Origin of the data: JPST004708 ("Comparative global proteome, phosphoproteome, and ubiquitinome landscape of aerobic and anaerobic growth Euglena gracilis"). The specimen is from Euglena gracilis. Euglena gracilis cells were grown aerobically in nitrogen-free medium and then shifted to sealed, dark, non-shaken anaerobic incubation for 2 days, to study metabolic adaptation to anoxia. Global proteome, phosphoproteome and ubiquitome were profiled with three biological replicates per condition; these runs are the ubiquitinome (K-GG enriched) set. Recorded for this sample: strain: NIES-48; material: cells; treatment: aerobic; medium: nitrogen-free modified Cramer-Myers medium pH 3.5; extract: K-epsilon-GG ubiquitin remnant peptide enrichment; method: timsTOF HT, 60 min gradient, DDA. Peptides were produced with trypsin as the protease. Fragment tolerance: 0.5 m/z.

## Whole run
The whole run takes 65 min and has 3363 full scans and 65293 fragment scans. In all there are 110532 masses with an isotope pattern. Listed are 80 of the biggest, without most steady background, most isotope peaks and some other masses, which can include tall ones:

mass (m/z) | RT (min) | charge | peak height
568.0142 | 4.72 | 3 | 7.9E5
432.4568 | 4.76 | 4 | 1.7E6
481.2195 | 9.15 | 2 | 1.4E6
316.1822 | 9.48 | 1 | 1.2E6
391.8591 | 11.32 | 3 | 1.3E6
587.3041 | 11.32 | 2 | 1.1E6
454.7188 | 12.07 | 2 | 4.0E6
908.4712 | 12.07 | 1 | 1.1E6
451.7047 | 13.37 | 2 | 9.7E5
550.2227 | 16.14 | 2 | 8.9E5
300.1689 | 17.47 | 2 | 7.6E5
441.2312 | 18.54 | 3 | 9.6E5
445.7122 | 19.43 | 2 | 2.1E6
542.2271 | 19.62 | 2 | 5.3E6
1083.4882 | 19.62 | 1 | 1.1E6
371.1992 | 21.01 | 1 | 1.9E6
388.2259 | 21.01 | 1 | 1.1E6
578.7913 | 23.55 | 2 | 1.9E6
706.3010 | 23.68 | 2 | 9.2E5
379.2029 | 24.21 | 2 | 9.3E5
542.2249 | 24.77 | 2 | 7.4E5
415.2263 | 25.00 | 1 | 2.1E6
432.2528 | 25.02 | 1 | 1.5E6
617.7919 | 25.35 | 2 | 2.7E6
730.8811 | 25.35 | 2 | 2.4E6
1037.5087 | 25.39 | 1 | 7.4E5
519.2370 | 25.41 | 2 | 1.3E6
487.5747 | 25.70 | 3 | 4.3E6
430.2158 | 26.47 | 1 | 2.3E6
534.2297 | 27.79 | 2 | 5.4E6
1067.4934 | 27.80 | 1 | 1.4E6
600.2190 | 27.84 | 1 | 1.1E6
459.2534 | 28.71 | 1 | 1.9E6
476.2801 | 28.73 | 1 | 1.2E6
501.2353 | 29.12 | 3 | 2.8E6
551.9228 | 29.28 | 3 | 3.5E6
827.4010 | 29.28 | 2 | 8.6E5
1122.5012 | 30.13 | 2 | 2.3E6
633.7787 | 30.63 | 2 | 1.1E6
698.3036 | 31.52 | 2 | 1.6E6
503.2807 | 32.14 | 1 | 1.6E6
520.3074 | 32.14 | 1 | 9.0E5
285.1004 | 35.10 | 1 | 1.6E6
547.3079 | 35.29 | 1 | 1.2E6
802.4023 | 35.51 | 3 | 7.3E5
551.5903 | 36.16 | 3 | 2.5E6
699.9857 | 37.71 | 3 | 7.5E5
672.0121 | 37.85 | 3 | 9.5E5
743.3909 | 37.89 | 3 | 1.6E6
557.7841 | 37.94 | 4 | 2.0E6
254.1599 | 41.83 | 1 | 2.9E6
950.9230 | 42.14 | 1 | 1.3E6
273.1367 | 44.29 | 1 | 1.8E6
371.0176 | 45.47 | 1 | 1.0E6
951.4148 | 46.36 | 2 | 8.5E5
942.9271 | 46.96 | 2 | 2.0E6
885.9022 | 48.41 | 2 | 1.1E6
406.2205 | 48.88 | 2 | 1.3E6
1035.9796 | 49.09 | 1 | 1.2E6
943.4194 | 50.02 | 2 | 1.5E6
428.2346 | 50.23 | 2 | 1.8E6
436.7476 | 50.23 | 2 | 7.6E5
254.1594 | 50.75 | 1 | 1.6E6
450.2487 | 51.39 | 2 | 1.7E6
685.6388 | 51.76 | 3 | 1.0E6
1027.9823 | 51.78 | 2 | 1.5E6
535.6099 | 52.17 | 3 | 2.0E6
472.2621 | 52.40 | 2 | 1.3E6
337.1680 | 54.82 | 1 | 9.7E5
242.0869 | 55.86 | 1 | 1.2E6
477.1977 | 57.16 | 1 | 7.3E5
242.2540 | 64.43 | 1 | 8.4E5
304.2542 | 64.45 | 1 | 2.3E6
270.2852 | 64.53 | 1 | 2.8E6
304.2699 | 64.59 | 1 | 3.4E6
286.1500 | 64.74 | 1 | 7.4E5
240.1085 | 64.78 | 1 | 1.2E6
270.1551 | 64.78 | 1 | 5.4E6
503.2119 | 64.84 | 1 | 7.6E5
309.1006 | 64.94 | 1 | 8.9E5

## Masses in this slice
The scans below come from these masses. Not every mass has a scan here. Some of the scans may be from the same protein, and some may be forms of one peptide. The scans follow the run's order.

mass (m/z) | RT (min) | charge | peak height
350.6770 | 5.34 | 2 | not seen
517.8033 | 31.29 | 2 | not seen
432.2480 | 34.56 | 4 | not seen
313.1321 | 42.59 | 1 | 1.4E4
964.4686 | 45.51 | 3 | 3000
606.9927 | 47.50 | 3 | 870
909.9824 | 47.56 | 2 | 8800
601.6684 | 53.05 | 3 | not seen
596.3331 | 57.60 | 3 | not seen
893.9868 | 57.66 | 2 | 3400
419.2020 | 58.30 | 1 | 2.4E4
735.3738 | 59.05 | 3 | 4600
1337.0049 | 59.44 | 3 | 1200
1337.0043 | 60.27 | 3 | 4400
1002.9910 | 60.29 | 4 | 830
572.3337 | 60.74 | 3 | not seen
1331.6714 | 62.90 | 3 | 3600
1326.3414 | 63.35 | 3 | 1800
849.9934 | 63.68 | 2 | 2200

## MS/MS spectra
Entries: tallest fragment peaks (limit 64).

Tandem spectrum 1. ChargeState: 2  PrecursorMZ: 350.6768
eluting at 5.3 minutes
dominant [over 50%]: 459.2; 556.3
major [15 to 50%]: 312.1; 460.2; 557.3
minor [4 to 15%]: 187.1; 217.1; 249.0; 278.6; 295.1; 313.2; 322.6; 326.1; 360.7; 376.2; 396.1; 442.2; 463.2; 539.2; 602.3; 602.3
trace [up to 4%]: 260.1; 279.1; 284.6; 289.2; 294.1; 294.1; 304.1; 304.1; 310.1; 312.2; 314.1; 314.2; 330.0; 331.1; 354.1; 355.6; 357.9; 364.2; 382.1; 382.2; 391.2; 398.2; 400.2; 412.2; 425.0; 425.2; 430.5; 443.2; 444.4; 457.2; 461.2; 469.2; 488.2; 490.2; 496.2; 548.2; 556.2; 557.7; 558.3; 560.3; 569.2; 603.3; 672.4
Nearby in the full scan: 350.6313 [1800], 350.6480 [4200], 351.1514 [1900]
Best candidate: unidentified

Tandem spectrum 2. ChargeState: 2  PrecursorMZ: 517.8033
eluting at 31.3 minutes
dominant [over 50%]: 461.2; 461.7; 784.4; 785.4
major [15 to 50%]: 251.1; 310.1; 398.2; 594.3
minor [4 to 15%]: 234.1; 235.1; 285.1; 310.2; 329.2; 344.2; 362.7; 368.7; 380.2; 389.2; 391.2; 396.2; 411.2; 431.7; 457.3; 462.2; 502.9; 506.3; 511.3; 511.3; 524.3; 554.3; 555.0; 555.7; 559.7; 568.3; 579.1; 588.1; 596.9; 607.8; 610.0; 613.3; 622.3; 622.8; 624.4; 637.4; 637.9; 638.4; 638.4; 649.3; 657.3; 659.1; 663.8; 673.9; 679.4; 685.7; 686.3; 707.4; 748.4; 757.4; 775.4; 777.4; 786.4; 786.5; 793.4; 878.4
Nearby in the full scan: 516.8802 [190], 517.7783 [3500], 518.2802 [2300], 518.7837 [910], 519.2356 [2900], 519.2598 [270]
Best candidate: IHFILTYK
Probability: 0.99
Assigned peaks:
m/z 251.1: b2+
m/z 310.1: y2+
m/z 380.2: b3-H2O+
m/z 398.2: b3+
m/z 411.2: y3+
m/z 461.2: y7++
m/z 506.3: y4-H2O+
m/z 511.3: b4+
m/z 524.3: y4+
m/z 624.4: b5+
m/z 637.4: y5+
m/z 707.4: b6-H2O+
m/z 784.4: y6+
m/z 785.4: y6+ isotope

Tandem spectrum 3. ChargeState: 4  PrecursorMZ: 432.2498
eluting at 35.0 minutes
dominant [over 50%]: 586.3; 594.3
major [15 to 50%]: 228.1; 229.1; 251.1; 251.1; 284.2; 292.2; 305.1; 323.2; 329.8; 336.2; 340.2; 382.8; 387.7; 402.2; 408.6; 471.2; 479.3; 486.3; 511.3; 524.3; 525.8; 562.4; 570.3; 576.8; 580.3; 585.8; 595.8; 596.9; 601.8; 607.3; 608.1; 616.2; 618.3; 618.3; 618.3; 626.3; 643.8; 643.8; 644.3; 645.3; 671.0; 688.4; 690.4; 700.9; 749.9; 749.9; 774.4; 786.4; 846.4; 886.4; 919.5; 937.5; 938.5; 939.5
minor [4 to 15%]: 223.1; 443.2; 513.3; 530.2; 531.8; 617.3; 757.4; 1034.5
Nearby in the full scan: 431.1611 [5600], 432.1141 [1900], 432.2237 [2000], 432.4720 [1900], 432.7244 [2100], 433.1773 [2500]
Best candidate: VGAVLVHLYRPWSTK
Probability: 0.99
Assigned peaks:
m/z 228.1: b3+
m/z 525.8: y8++
m/z 594.3: y9++
m/z 618.3: y5+
m/z 644.3: y10++
m/z 749.9: y12++
m/z 757.4: y6-NH3+
m/z 774.4: y6+
m/z 937.5: y7+
m/z 938.5: y7+ isotope

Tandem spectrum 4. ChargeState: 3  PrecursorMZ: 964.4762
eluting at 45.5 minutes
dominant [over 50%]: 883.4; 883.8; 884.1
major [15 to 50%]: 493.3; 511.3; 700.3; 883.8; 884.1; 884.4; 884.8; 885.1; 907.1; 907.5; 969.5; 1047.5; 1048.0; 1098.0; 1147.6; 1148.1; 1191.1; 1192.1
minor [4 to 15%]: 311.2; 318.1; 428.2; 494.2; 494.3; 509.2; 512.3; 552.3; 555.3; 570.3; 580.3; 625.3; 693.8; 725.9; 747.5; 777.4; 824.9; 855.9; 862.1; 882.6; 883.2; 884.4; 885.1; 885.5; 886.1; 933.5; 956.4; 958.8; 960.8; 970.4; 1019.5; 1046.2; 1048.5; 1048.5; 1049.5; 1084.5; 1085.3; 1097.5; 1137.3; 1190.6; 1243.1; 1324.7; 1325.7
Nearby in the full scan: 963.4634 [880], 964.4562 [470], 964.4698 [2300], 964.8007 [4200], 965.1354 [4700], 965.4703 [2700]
Best candidate: ATAPGLSTVGVVGMGAMGHGIAQM(ox)TAAAGYK
Probability: 0.65
Could also be: ATAPGLSTVGVVGM(ox)GAMGHGIAQMTAAAGYK (0.15); ATAPGLSTVGVVGMGAM(ox)GHGIAQMTAAAGYK (0.10)
Assigned peaks under the best match:
m/z 493.3: b6-H2O+
m/z 509.2: y5+
m/z 511.3: b6+
m/z 512.3: b6+ isotope
m/z 580.3: y6+
m/z 883.8: y28+++
m/z 907.5: y29+++
m/z 933.5: b21++
m/z 956.4: y9+
m/z 958.8: prec-H2O+++
m/z 969.5: y20++
m/z 1019.5: y21++
m/z 1047.5: y22++
m/z 1147.6: y24++ or b25-H2O++
m/z 1191.1: y25++
m/z 1324.7: y28++

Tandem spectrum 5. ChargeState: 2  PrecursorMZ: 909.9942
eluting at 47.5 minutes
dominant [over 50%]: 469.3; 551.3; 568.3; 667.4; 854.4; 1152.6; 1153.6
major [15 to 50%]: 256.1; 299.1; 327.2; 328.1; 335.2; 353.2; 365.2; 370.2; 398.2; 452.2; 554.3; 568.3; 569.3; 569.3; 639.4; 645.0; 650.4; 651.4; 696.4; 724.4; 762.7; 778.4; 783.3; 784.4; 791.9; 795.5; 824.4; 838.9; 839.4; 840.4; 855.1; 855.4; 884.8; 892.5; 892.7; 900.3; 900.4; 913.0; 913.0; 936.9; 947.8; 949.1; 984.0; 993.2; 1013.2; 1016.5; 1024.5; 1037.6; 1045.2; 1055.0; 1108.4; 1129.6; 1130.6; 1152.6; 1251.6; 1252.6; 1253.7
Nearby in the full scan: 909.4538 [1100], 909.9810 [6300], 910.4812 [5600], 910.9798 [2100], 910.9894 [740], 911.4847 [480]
Best candidate: ALNVAVVGAGLAGM(ox)ITAM(ox)K
Probability: 0.99
Assigned peaks:
m/z 299.1: b3+
m/z 365.2: y3+
m/z 370.2: a4+
m/z 398.2: b4+
m/z 452.2: b5-NH3+
m/z 469.3: b5+
m/z 551.3: b6-NH3+
m/z 568.3: b6+
m/z 639.4: a7+
m/z 650.4: b7-NH3+
m/z 667.4: b7+
m/z 696.4: a8+
m/z 724.4: b8+
m/z 778.4: b9-NH3+
m/z 783.3: y7+
m/z 795.5: b9+
m/z 824.4: a10+
m/z 854.4: y8+
m/z 1024.5: y10+
m/z 1152.6: y12+
m/z 1153.6: y12+ isotope
m/z 1251.6: y13+
m/z 1252.6: y13+ isotope

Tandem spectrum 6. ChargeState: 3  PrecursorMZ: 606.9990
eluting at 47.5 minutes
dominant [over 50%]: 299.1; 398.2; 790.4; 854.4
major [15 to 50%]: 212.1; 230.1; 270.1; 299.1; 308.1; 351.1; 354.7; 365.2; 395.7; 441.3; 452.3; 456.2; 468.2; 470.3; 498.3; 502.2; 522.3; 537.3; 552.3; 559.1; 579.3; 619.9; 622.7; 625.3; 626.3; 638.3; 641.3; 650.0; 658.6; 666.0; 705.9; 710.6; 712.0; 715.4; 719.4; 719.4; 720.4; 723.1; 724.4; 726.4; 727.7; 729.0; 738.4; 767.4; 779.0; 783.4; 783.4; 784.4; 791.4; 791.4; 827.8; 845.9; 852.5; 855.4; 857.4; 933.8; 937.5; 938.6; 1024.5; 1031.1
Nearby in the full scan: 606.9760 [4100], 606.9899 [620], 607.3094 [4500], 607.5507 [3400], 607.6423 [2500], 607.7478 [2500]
The same neutral mass as scan 5, at another charge and at about the same time. Shared peaks include that scan's b3+, b8+, y3+, y7+, y8+ and y10+.
Best candidate: ALNVAVVGAGLAGM(ox)ITAM(ox)K
Probability: 0.99
Assigned peaks:
m/z 299.1: b3+
m/z 365.2: y3+
m/z 398.2: b4+ or b9++
m/z 441.3: a5+
m/z 452.3: b5-NH3+
m/z 579.3: y5+
m/z 626.3: y13++
m/z 724.4: b8+
m/z 726.4: y6+
m/z 783.4: y7+
m/z 852.5: b10+
m/z 854.4: y8+
m/z 855.4: y8+ isotope
m/z 1024.5: y10+

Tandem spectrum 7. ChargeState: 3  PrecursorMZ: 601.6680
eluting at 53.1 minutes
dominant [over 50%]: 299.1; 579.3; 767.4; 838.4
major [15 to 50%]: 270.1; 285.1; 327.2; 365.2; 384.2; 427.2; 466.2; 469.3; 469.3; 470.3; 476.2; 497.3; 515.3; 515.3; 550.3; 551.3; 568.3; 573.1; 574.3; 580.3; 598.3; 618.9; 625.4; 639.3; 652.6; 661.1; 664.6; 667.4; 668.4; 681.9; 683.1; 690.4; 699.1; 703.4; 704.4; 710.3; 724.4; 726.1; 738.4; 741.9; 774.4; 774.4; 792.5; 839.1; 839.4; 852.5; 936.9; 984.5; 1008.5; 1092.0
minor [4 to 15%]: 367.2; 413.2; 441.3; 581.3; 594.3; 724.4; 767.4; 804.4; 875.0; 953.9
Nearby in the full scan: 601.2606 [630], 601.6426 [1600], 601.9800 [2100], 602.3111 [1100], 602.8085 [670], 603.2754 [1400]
Compared with scan 5, this peptide measures about 15.99 Da lighter. Shared peaks include scan 5's b3+, b5+, b6+, b7+, b8+ and y3+. Moved by the same mass: that scan's y7+ to 767.4, y8+ to 838.4, y10+ to 1008.5.
Best candidate: ALNVAVVGAGLAGMITAM(ox)K
Probability: 0.99
Assigned peaks:
m/z 299.1: b3+
m/z 365.2: y3+
m/z 384.2: y7++
m/z 427.2: b10++
m/z 441.3: a5+
m/z 466.2: y4+
m/z 469.3: b5+
m/z 476.2: y9++
m/z 550.3: b6-H2O+
m/z 551.3: b6-NH3+
m/z 568.3: b6+
m/z 579.3: y5+
m/z 580.3: y5+ isotope
m/z 639.3: a7+
m/z 667.4: b7+
m/z 668.4: y14++
m/z 703.4: y15++
m/z 710.3: y6+
m/z 724.4: b8+
m/z 767.4: y7+
m/z 838.4: y8+
m/z 852.5: b10+
m/z 1008.5: y10+

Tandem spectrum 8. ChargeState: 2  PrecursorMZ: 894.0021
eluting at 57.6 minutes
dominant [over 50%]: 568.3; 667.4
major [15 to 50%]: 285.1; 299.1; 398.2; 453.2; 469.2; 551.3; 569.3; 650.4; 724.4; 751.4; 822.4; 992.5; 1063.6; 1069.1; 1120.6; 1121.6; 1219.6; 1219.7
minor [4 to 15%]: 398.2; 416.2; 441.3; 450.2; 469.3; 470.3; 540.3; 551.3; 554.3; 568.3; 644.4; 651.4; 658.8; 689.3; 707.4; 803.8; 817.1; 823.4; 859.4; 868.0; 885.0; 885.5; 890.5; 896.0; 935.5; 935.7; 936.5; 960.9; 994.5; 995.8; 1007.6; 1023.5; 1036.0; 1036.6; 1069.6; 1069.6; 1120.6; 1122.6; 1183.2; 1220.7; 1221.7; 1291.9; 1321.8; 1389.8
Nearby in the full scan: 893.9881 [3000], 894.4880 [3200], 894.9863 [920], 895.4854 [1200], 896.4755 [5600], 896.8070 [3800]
Against scan 7, the neutral mass is about 15.99 Da lighter. Shared peaks include that scan's b3+, b5+, b6+, b7+ and b8+. Shifted by that mass: that scan's y4+ to 450.2, y7+ to 751.4, y8+ to 822.4, y10+ to 992.5.
Best candidate: ALNVAVVGAGLAGMITAMK
Probability: 0.99
Assigned peaks:
m/z 299.1: b3+
m/z 398.2: b4+
m/z 441.3: a5+
m/z 450.2: y4+
m/z 469.2: b5+
m/z 540.3: a6+
m/z 551.3: b6-NH3+
m/z 568.3: b6+
m/z 650.4: b7-NH3+
m/z 651.4: b7-NH3+ isotope
m/z 667.4: b7+
m/z 707.4: b8-NH3+
m/z 724.4: b8+
m/z 751.4: y7+
m/z 822.4: y8+
m/z 885.0: prec-H2O++
m/z 935.5: y9+
m/z 992.5: y10+
m/z 1036.6: b12+
m/z 1063.6: y11+
m/z 1120.6: y12+
m/z 1219.6: y13+
m/z 1389.8: y15+

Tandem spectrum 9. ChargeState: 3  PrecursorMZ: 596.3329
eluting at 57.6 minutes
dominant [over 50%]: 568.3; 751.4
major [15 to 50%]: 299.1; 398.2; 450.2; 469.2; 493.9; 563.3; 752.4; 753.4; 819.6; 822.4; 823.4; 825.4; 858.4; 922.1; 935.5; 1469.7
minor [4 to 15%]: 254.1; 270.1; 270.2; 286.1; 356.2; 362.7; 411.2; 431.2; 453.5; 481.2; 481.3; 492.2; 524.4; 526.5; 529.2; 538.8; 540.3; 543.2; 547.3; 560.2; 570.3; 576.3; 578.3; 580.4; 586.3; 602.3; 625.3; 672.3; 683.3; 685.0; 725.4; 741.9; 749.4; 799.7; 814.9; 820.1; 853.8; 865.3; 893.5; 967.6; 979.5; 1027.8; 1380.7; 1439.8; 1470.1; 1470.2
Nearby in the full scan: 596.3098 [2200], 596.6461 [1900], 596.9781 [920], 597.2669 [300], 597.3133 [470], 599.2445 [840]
Same neutral mass as scan 8, at another charge and at about the same time. Recurring here: scan 8's b3+, b4+, b5+, b6+, y4+, y7+, y8+ and y9+.
Best candidate: ALNVAVVGAGLAGMITAMK
Probability: 0.99
Assigned peaks:
m/z 299.1: b3+
m/z 398.2: b4+
m/z 450.2: y4+
m/z 469.2: b5+
m/z 540.3: a6+
m/z 547.3: b13++
m/z 563.3: y5+
m/z 568.3: b6+
m/z 751.4: y7+
m/z 752.4: y7+ isotope
m/z 822.4: y8+
m/z 823.4: y8+ isotope
m/z 858.4: y18++
m/z 935.5: y9+

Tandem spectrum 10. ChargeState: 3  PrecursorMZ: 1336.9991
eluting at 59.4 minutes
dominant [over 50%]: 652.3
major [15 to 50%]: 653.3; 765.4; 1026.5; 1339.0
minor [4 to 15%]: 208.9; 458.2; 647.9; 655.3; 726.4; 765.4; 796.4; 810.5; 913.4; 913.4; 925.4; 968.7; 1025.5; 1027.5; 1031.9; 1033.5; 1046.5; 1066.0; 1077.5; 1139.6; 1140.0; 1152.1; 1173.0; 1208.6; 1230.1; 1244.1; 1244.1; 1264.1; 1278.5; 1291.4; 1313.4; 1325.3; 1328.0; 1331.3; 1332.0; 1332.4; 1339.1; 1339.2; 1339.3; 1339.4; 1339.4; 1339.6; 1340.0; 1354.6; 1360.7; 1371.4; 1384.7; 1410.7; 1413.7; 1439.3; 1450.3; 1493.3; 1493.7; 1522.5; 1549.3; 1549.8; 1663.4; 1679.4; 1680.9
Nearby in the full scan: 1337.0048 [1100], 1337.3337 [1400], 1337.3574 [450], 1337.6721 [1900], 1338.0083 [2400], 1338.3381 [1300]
Best candidate: EM(ox)QSEAGAAGALHGALAAGAIATTFTASQGLLLM(ox)IPNMYK
Probability: 0.60
Assigned peaks:
m/z 652.3: y5+
m/z 653.3: y5+ isotope
m/z 765.4: y6+
m/z 1025.5: y8+
m/z 1033.5: b23++
m/z 1244.1: b27++
m/z 1331.3: prec-H2O+++
m/z 1439.3: y28++
m/z 1493.7: b16-NH3+
m/z 1549.3: b33++
m/z 1679.4: b35++

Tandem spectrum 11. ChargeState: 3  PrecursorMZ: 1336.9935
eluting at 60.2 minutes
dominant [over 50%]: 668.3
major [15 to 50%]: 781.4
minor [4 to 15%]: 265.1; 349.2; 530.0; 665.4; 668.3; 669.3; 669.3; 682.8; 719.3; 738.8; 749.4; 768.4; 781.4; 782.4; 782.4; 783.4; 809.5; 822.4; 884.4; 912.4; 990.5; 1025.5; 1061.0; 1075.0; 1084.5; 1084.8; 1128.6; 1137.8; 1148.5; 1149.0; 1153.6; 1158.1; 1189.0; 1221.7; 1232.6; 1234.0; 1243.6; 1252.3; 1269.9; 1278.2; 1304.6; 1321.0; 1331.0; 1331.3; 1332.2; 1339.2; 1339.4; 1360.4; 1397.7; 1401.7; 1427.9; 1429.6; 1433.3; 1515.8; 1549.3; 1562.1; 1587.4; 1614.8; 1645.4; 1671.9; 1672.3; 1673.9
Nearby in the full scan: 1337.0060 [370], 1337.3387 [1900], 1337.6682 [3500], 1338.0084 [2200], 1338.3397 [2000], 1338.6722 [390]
Best candidate: EM(ox)QSEAGAAGALHGALAAGAIATTFTASQGLLLMIPNM(ox)YK
Probability: 0.90
Assigned peaks:
m/z 668.3: y5+
m/z 749.4: b7+
m/z 781.4: y6+
m/z 912.4: y7+
m/z 1025.5: y8+
m/z 1075.0: b24-H2O++
m/z 1148.5: b25-H2O++
m/z 1158.1: b25++
m/z 1243.6: b27++
m/z 1331.3: prec-H2O+++
m/z 1397.7: b15+
m/z 1427.9: b31-NH3++
m/z 1549.3: b33++
m/z 1614.8: b34++

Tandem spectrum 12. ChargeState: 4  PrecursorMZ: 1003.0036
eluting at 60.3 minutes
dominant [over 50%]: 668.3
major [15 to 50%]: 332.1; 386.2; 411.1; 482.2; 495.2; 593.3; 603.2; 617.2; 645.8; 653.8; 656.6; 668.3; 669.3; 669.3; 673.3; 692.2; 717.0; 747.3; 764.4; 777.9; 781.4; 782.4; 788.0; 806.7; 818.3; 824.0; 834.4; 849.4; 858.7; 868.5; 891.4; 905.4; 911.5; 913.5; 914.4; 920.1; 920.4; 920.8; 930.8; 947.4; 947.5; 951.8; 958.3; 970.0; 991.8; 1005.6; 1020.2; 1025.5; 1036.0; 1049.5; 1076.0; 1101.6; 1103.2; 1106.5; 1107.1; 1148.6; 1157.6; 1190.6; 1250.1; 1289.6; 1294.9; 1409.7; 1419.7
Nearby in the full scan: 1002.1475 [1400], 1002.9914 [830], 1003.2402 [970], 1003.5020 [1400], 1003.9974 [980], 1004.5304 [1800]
Same neutral mass as scan 11, in a different charge state and at about the same time. The peaks in common include scan 11's b25++, y5+, y6+ and y8+.
Best candidate: EM(ox)QSEAGAAGALHGALAAGAIATTFTASQGLLLMIPNM(ox)YK
Probability: 0.60
Assigned peaks:
m/z 603.2: b5-H2O+
m/z 668.3: y5+
m/z 692.2: b6+
m/z 764.4: y6-NH3+
m/z 781.4: y6+
m/z 891.4: b9+
m/z 947.5: b21++
m/z 1025.5: y8+
m/z 1157.6: b25++
m/z 1250.1: y24++
m/z 1419.7: y12-NH3+

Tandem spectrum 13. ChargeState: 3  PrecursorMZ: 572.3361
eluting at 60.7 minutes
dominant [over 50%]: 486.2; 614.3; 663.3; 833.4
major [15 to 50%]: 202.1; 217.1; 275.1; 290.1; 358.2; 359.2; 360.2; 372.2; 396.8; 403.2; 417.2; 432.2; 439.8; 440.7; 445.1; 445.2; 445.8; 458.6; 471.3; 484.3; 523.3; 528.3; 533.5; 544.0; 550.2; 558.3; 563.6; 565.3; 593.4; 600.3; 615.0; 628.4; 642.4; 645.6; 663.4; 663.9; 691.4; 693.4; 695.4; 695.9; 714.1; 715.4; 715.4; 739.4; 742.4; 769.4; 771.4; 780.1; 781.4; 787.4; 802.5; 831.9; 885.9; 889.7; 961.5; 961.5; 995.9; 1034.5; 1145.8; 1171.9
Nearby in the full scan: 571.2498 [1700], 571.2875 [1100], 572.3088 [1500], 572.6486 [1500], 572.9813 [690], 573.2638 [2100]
Best candidate: LLVPFLAQGLLM(ox)LDR
Probability: 0.98
Assigned peaks:
m/z 202.1: y3++
m/z 290.1: y2+
m/z 403.2: y3+
m/z 417.2: y7++
m/z 550.2: y4+
m/z 663.3: y5+
m/z 695.4: y12++
m/z 771.4: b14++
m/z 833.4: y7+
m/z 961.5: y8+
m/z 1145.8: y10+

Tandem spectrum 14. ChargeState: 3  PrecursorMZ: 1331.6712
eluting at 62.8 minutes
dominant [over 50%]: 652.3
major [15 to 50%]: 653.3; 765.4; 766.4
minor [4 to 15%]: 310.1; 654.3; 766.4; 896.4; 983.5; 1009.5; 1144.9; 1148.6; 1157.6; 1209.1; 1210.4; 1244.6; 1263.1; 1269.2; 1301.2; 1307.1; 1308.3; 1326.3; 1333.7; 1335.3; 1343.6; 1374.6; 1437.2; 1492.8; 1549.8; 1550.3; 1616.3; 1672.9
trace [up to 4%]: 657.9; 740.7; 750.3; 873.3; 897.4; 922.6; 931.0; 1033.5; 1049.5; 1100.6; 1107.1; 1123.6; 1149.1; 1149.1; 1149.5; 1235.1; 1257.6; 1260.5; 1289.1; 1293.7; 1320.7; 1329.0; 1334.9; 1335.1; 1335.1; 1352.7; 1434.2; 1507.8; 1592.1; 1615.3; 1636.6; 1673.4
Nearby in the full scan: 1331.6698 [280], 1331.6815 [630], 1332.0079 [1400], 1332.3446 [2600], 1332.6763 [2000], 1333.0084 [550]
Relative to scan 11, this peptide measures about 15.97 Da lighter. Shared peaks include scan 11's b25++. Shifted by that mass: scan 11's y5+ to 652.3, y6+ to 765.4, y7+ to 896.4, y8+ to 1009.5.
Best candidate: EM(ox)QSEAGAAGALHGALAAGAIATTFTASQGLLLMIPNMYK
Probability: 0.90
Assigned peaks:
m/z 310.1: y2+
m/z 652.3: y5+
m/z 653.3: y5+ isotope
m/z 765.4: y6+
m/z 873.3: b9-H2O+
m/z 896.4: y7+
m/z 897.4: y7+ isotope
m/z 1009.5: y8+
m/z 1033.5: b23++
m/z 1107.1: y20++
m/z 1157.6: b25++
m/z 1507.8: y13+

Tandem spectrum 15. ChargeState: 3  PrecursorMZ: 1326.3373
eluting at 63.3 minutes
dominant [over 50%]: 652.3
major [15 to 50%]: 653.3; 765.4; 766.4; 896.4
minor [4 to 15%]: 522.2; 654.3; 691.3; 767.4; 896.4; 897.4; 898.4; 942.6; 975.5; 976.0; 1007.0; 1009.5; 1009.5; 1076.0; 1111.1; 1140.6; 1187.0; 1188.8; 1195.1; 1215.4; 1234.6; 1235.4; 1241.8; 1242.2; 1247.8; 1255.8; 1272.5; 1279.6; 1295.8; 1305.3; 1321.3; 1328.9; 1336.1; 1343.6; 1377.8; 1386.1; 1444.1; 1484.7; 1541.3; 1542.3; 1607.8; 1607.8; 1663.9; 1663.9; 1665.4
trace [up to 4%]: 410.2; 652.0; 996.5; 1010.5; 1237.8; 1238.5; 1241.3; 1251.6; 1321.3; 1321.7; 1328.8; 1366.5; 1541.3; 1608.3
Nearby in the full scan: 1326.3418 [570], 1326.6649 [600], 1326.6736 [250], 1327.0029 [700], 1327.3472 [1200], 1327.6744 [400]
Relative to scan 14, the neutral mass is about 16.00 Da lighter. Shared peaks include that scan's y5+, y6+, y7+ and y8+.
Best candidate: EMQSEAGAAGALHGALAAGAIATTFTASQGLLLMIPNMYK
Probability: 0.90
Assigned peaks:
m/z 652.3: y5+
m/z 653.3: y5+ isotope
m/z 691.3: b15++
m/z 765.4: y6+
m/z 766.4: y6+ isotope
m/z 896.4: y7+
m/z 1009.5: y8+
m/z 1010.5: y8+ isotope
m/z 1076.0: b24++
m/z 1242.2: y24++
m/z 1484.7: b32++
m/z 1541.3: b33++

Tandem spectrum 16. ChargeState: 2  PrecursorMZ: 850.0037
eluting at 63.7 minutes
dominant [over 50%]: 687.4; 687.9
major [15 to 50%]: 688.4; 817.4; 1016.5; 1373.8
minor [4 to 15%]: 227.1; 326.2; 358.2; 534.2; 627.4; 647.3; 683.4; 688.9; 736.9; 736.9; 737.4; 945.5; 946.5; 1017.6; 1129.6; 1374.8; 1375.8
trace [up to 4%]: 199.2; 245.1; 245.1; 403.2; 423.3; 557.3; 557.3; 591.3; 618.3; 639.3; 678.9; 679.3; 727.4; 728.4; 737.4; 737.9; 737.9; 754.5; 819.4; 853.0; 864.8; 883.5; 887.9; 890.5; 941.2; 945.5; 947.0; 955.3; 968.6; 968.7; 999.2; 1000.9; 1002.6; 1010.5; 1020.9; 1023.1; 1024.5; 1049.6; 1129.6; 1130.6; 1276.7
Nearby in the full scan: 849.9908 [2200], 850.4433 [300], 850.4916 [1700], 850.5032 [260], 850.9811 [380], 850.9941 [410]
Relative to scan 13, the neutral mass is about 15.99 Da lighter. The peaks in common include that scan's y3+. Moved by the same mass: scan 13's y4+ to 534.2, y5+ to 647.3, y7+ to 817.4, y8+ to 945.5, y10+ to 1129.6.
Best candidate: LLVPFLAQGLLMLDR
Probability: 0.99
Assigned peaks:
m/z 199.2: a2+
m/z 227.1: b2+
m/z 326.2: b3+
m/z 403.2: y3+
m/z 423.3: b4+
m/z 534.2: y4+
m/z 647.3: y5+
m/z 683.4: b6+
m/z 687.4: y12++
m/z 736.9: y13++
m/z 754.5: b7+
m/z 817.4: y7+
m/z 945.5: y8+
m/z 946.5: y8+ isotope
m/z 1016.5: y9+
m/z 1017.6: y9+ isotope
m/z 1129.6: y10+
m/z 1130.6: y10+ isotope
m/z 1276.7: y11+
m/z 1373.8: y12+
m/z 1374.8: y12+ isotope

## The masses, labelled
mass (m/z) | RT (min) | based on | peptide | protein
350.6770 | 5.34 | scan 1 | not assigned | -
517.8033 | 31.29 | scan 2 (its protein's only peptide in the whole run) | IHFILTYK | Calreticulin (Q9ZNY3) (rests on one peptide)
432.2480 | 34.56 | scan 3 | VGAVLVHLYRPWSTK | PNO
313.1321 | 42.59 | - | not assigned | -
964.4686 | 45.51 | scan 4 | ATAPGLSTVGVVGMGAMGHGIAQM(ox)TAAAGYK (site uncertain) | 3-hydroxyacyl-CoA dehydrogenase (Q84T13)
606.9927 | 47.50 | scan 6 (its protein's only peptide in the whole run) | ALNVAVVGAGLAGM(ox)ITAM(ox)K | crtQ (rests on one peptide)
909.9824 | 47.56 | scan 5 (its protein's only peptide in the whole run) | ALNVAVVGAGLAGM(ox)ITAM(ox)K | crtQ (rests on one peptide)
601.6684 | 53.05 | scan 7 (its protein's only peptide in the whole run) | ALNVAVVGAGLAGMITAM(ox)K | crtQ (rests on one peptide)
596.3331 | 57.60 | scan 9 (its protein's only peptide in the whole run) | ALNVAVVGAGLAGMITAMK | crtQ (rests on one peptide)
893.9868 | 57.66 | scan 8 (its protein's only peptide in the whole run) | ALNVAVVGAGLAGMITAMK | crtQ (rests on one peptide)
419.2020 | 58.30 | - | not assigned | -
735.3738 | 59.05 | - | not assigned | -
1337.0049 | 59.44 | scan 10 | EM(ox)QSEAGAAGALHGALAAGAIATTFTASQGLLLM(ox)IPNMYK (uncertain) | PNO, if the peptide is right
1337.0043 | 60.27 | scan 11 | EM(ox)QSEAGAAGALHGALAAGAIATTFTASQGLLLMIPNM(ox)YK | PNO
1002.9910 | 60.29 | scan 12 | EM(ox)QSEAGAAGALHGALAAGAIATTFTASQGLLLMIPNM(ox)YK (uncertain) | PNO, if the peptide is right
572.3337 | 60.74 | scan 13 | LLVPFLAQGLLM(ox)LDR | 3-hydroxyacyl-CoA dehydrogenase (Q84T13)
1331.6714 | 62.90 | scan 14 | EM(ox)QSEAGAAGALHGALAAGAIATTFTASQGLLLMIPNMYK | PNO
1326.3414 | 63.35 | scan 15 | EMQSEAGAAGALHGALAAGAIATTFTASQGLLLMIPNMYK | PNO
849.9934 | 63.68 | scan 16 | LLVPFLAQGLLMLDR | 3-hydroxyacyl-CoA dehydrogenase (Q84T13)

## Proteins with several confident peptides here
- Scans 3, 11, 14 and 15: 2 peptides of Pyruvate dehydrogenase [NADP(+)], mitochondrial (PNO, Q94IN5, Euglena gracilis). These scans cover residues 124-163 and 361-375 of its 1803 residues. Scans 10 and 12 may belong here too.
- Scans 4, 13 and 16: 2 peptides of 3-hydroxyacyl-CoA dehydrogenase (Q84T13, Euglena gracilis). These scans cover residues 17-47 and 219-233 of its 320 residues.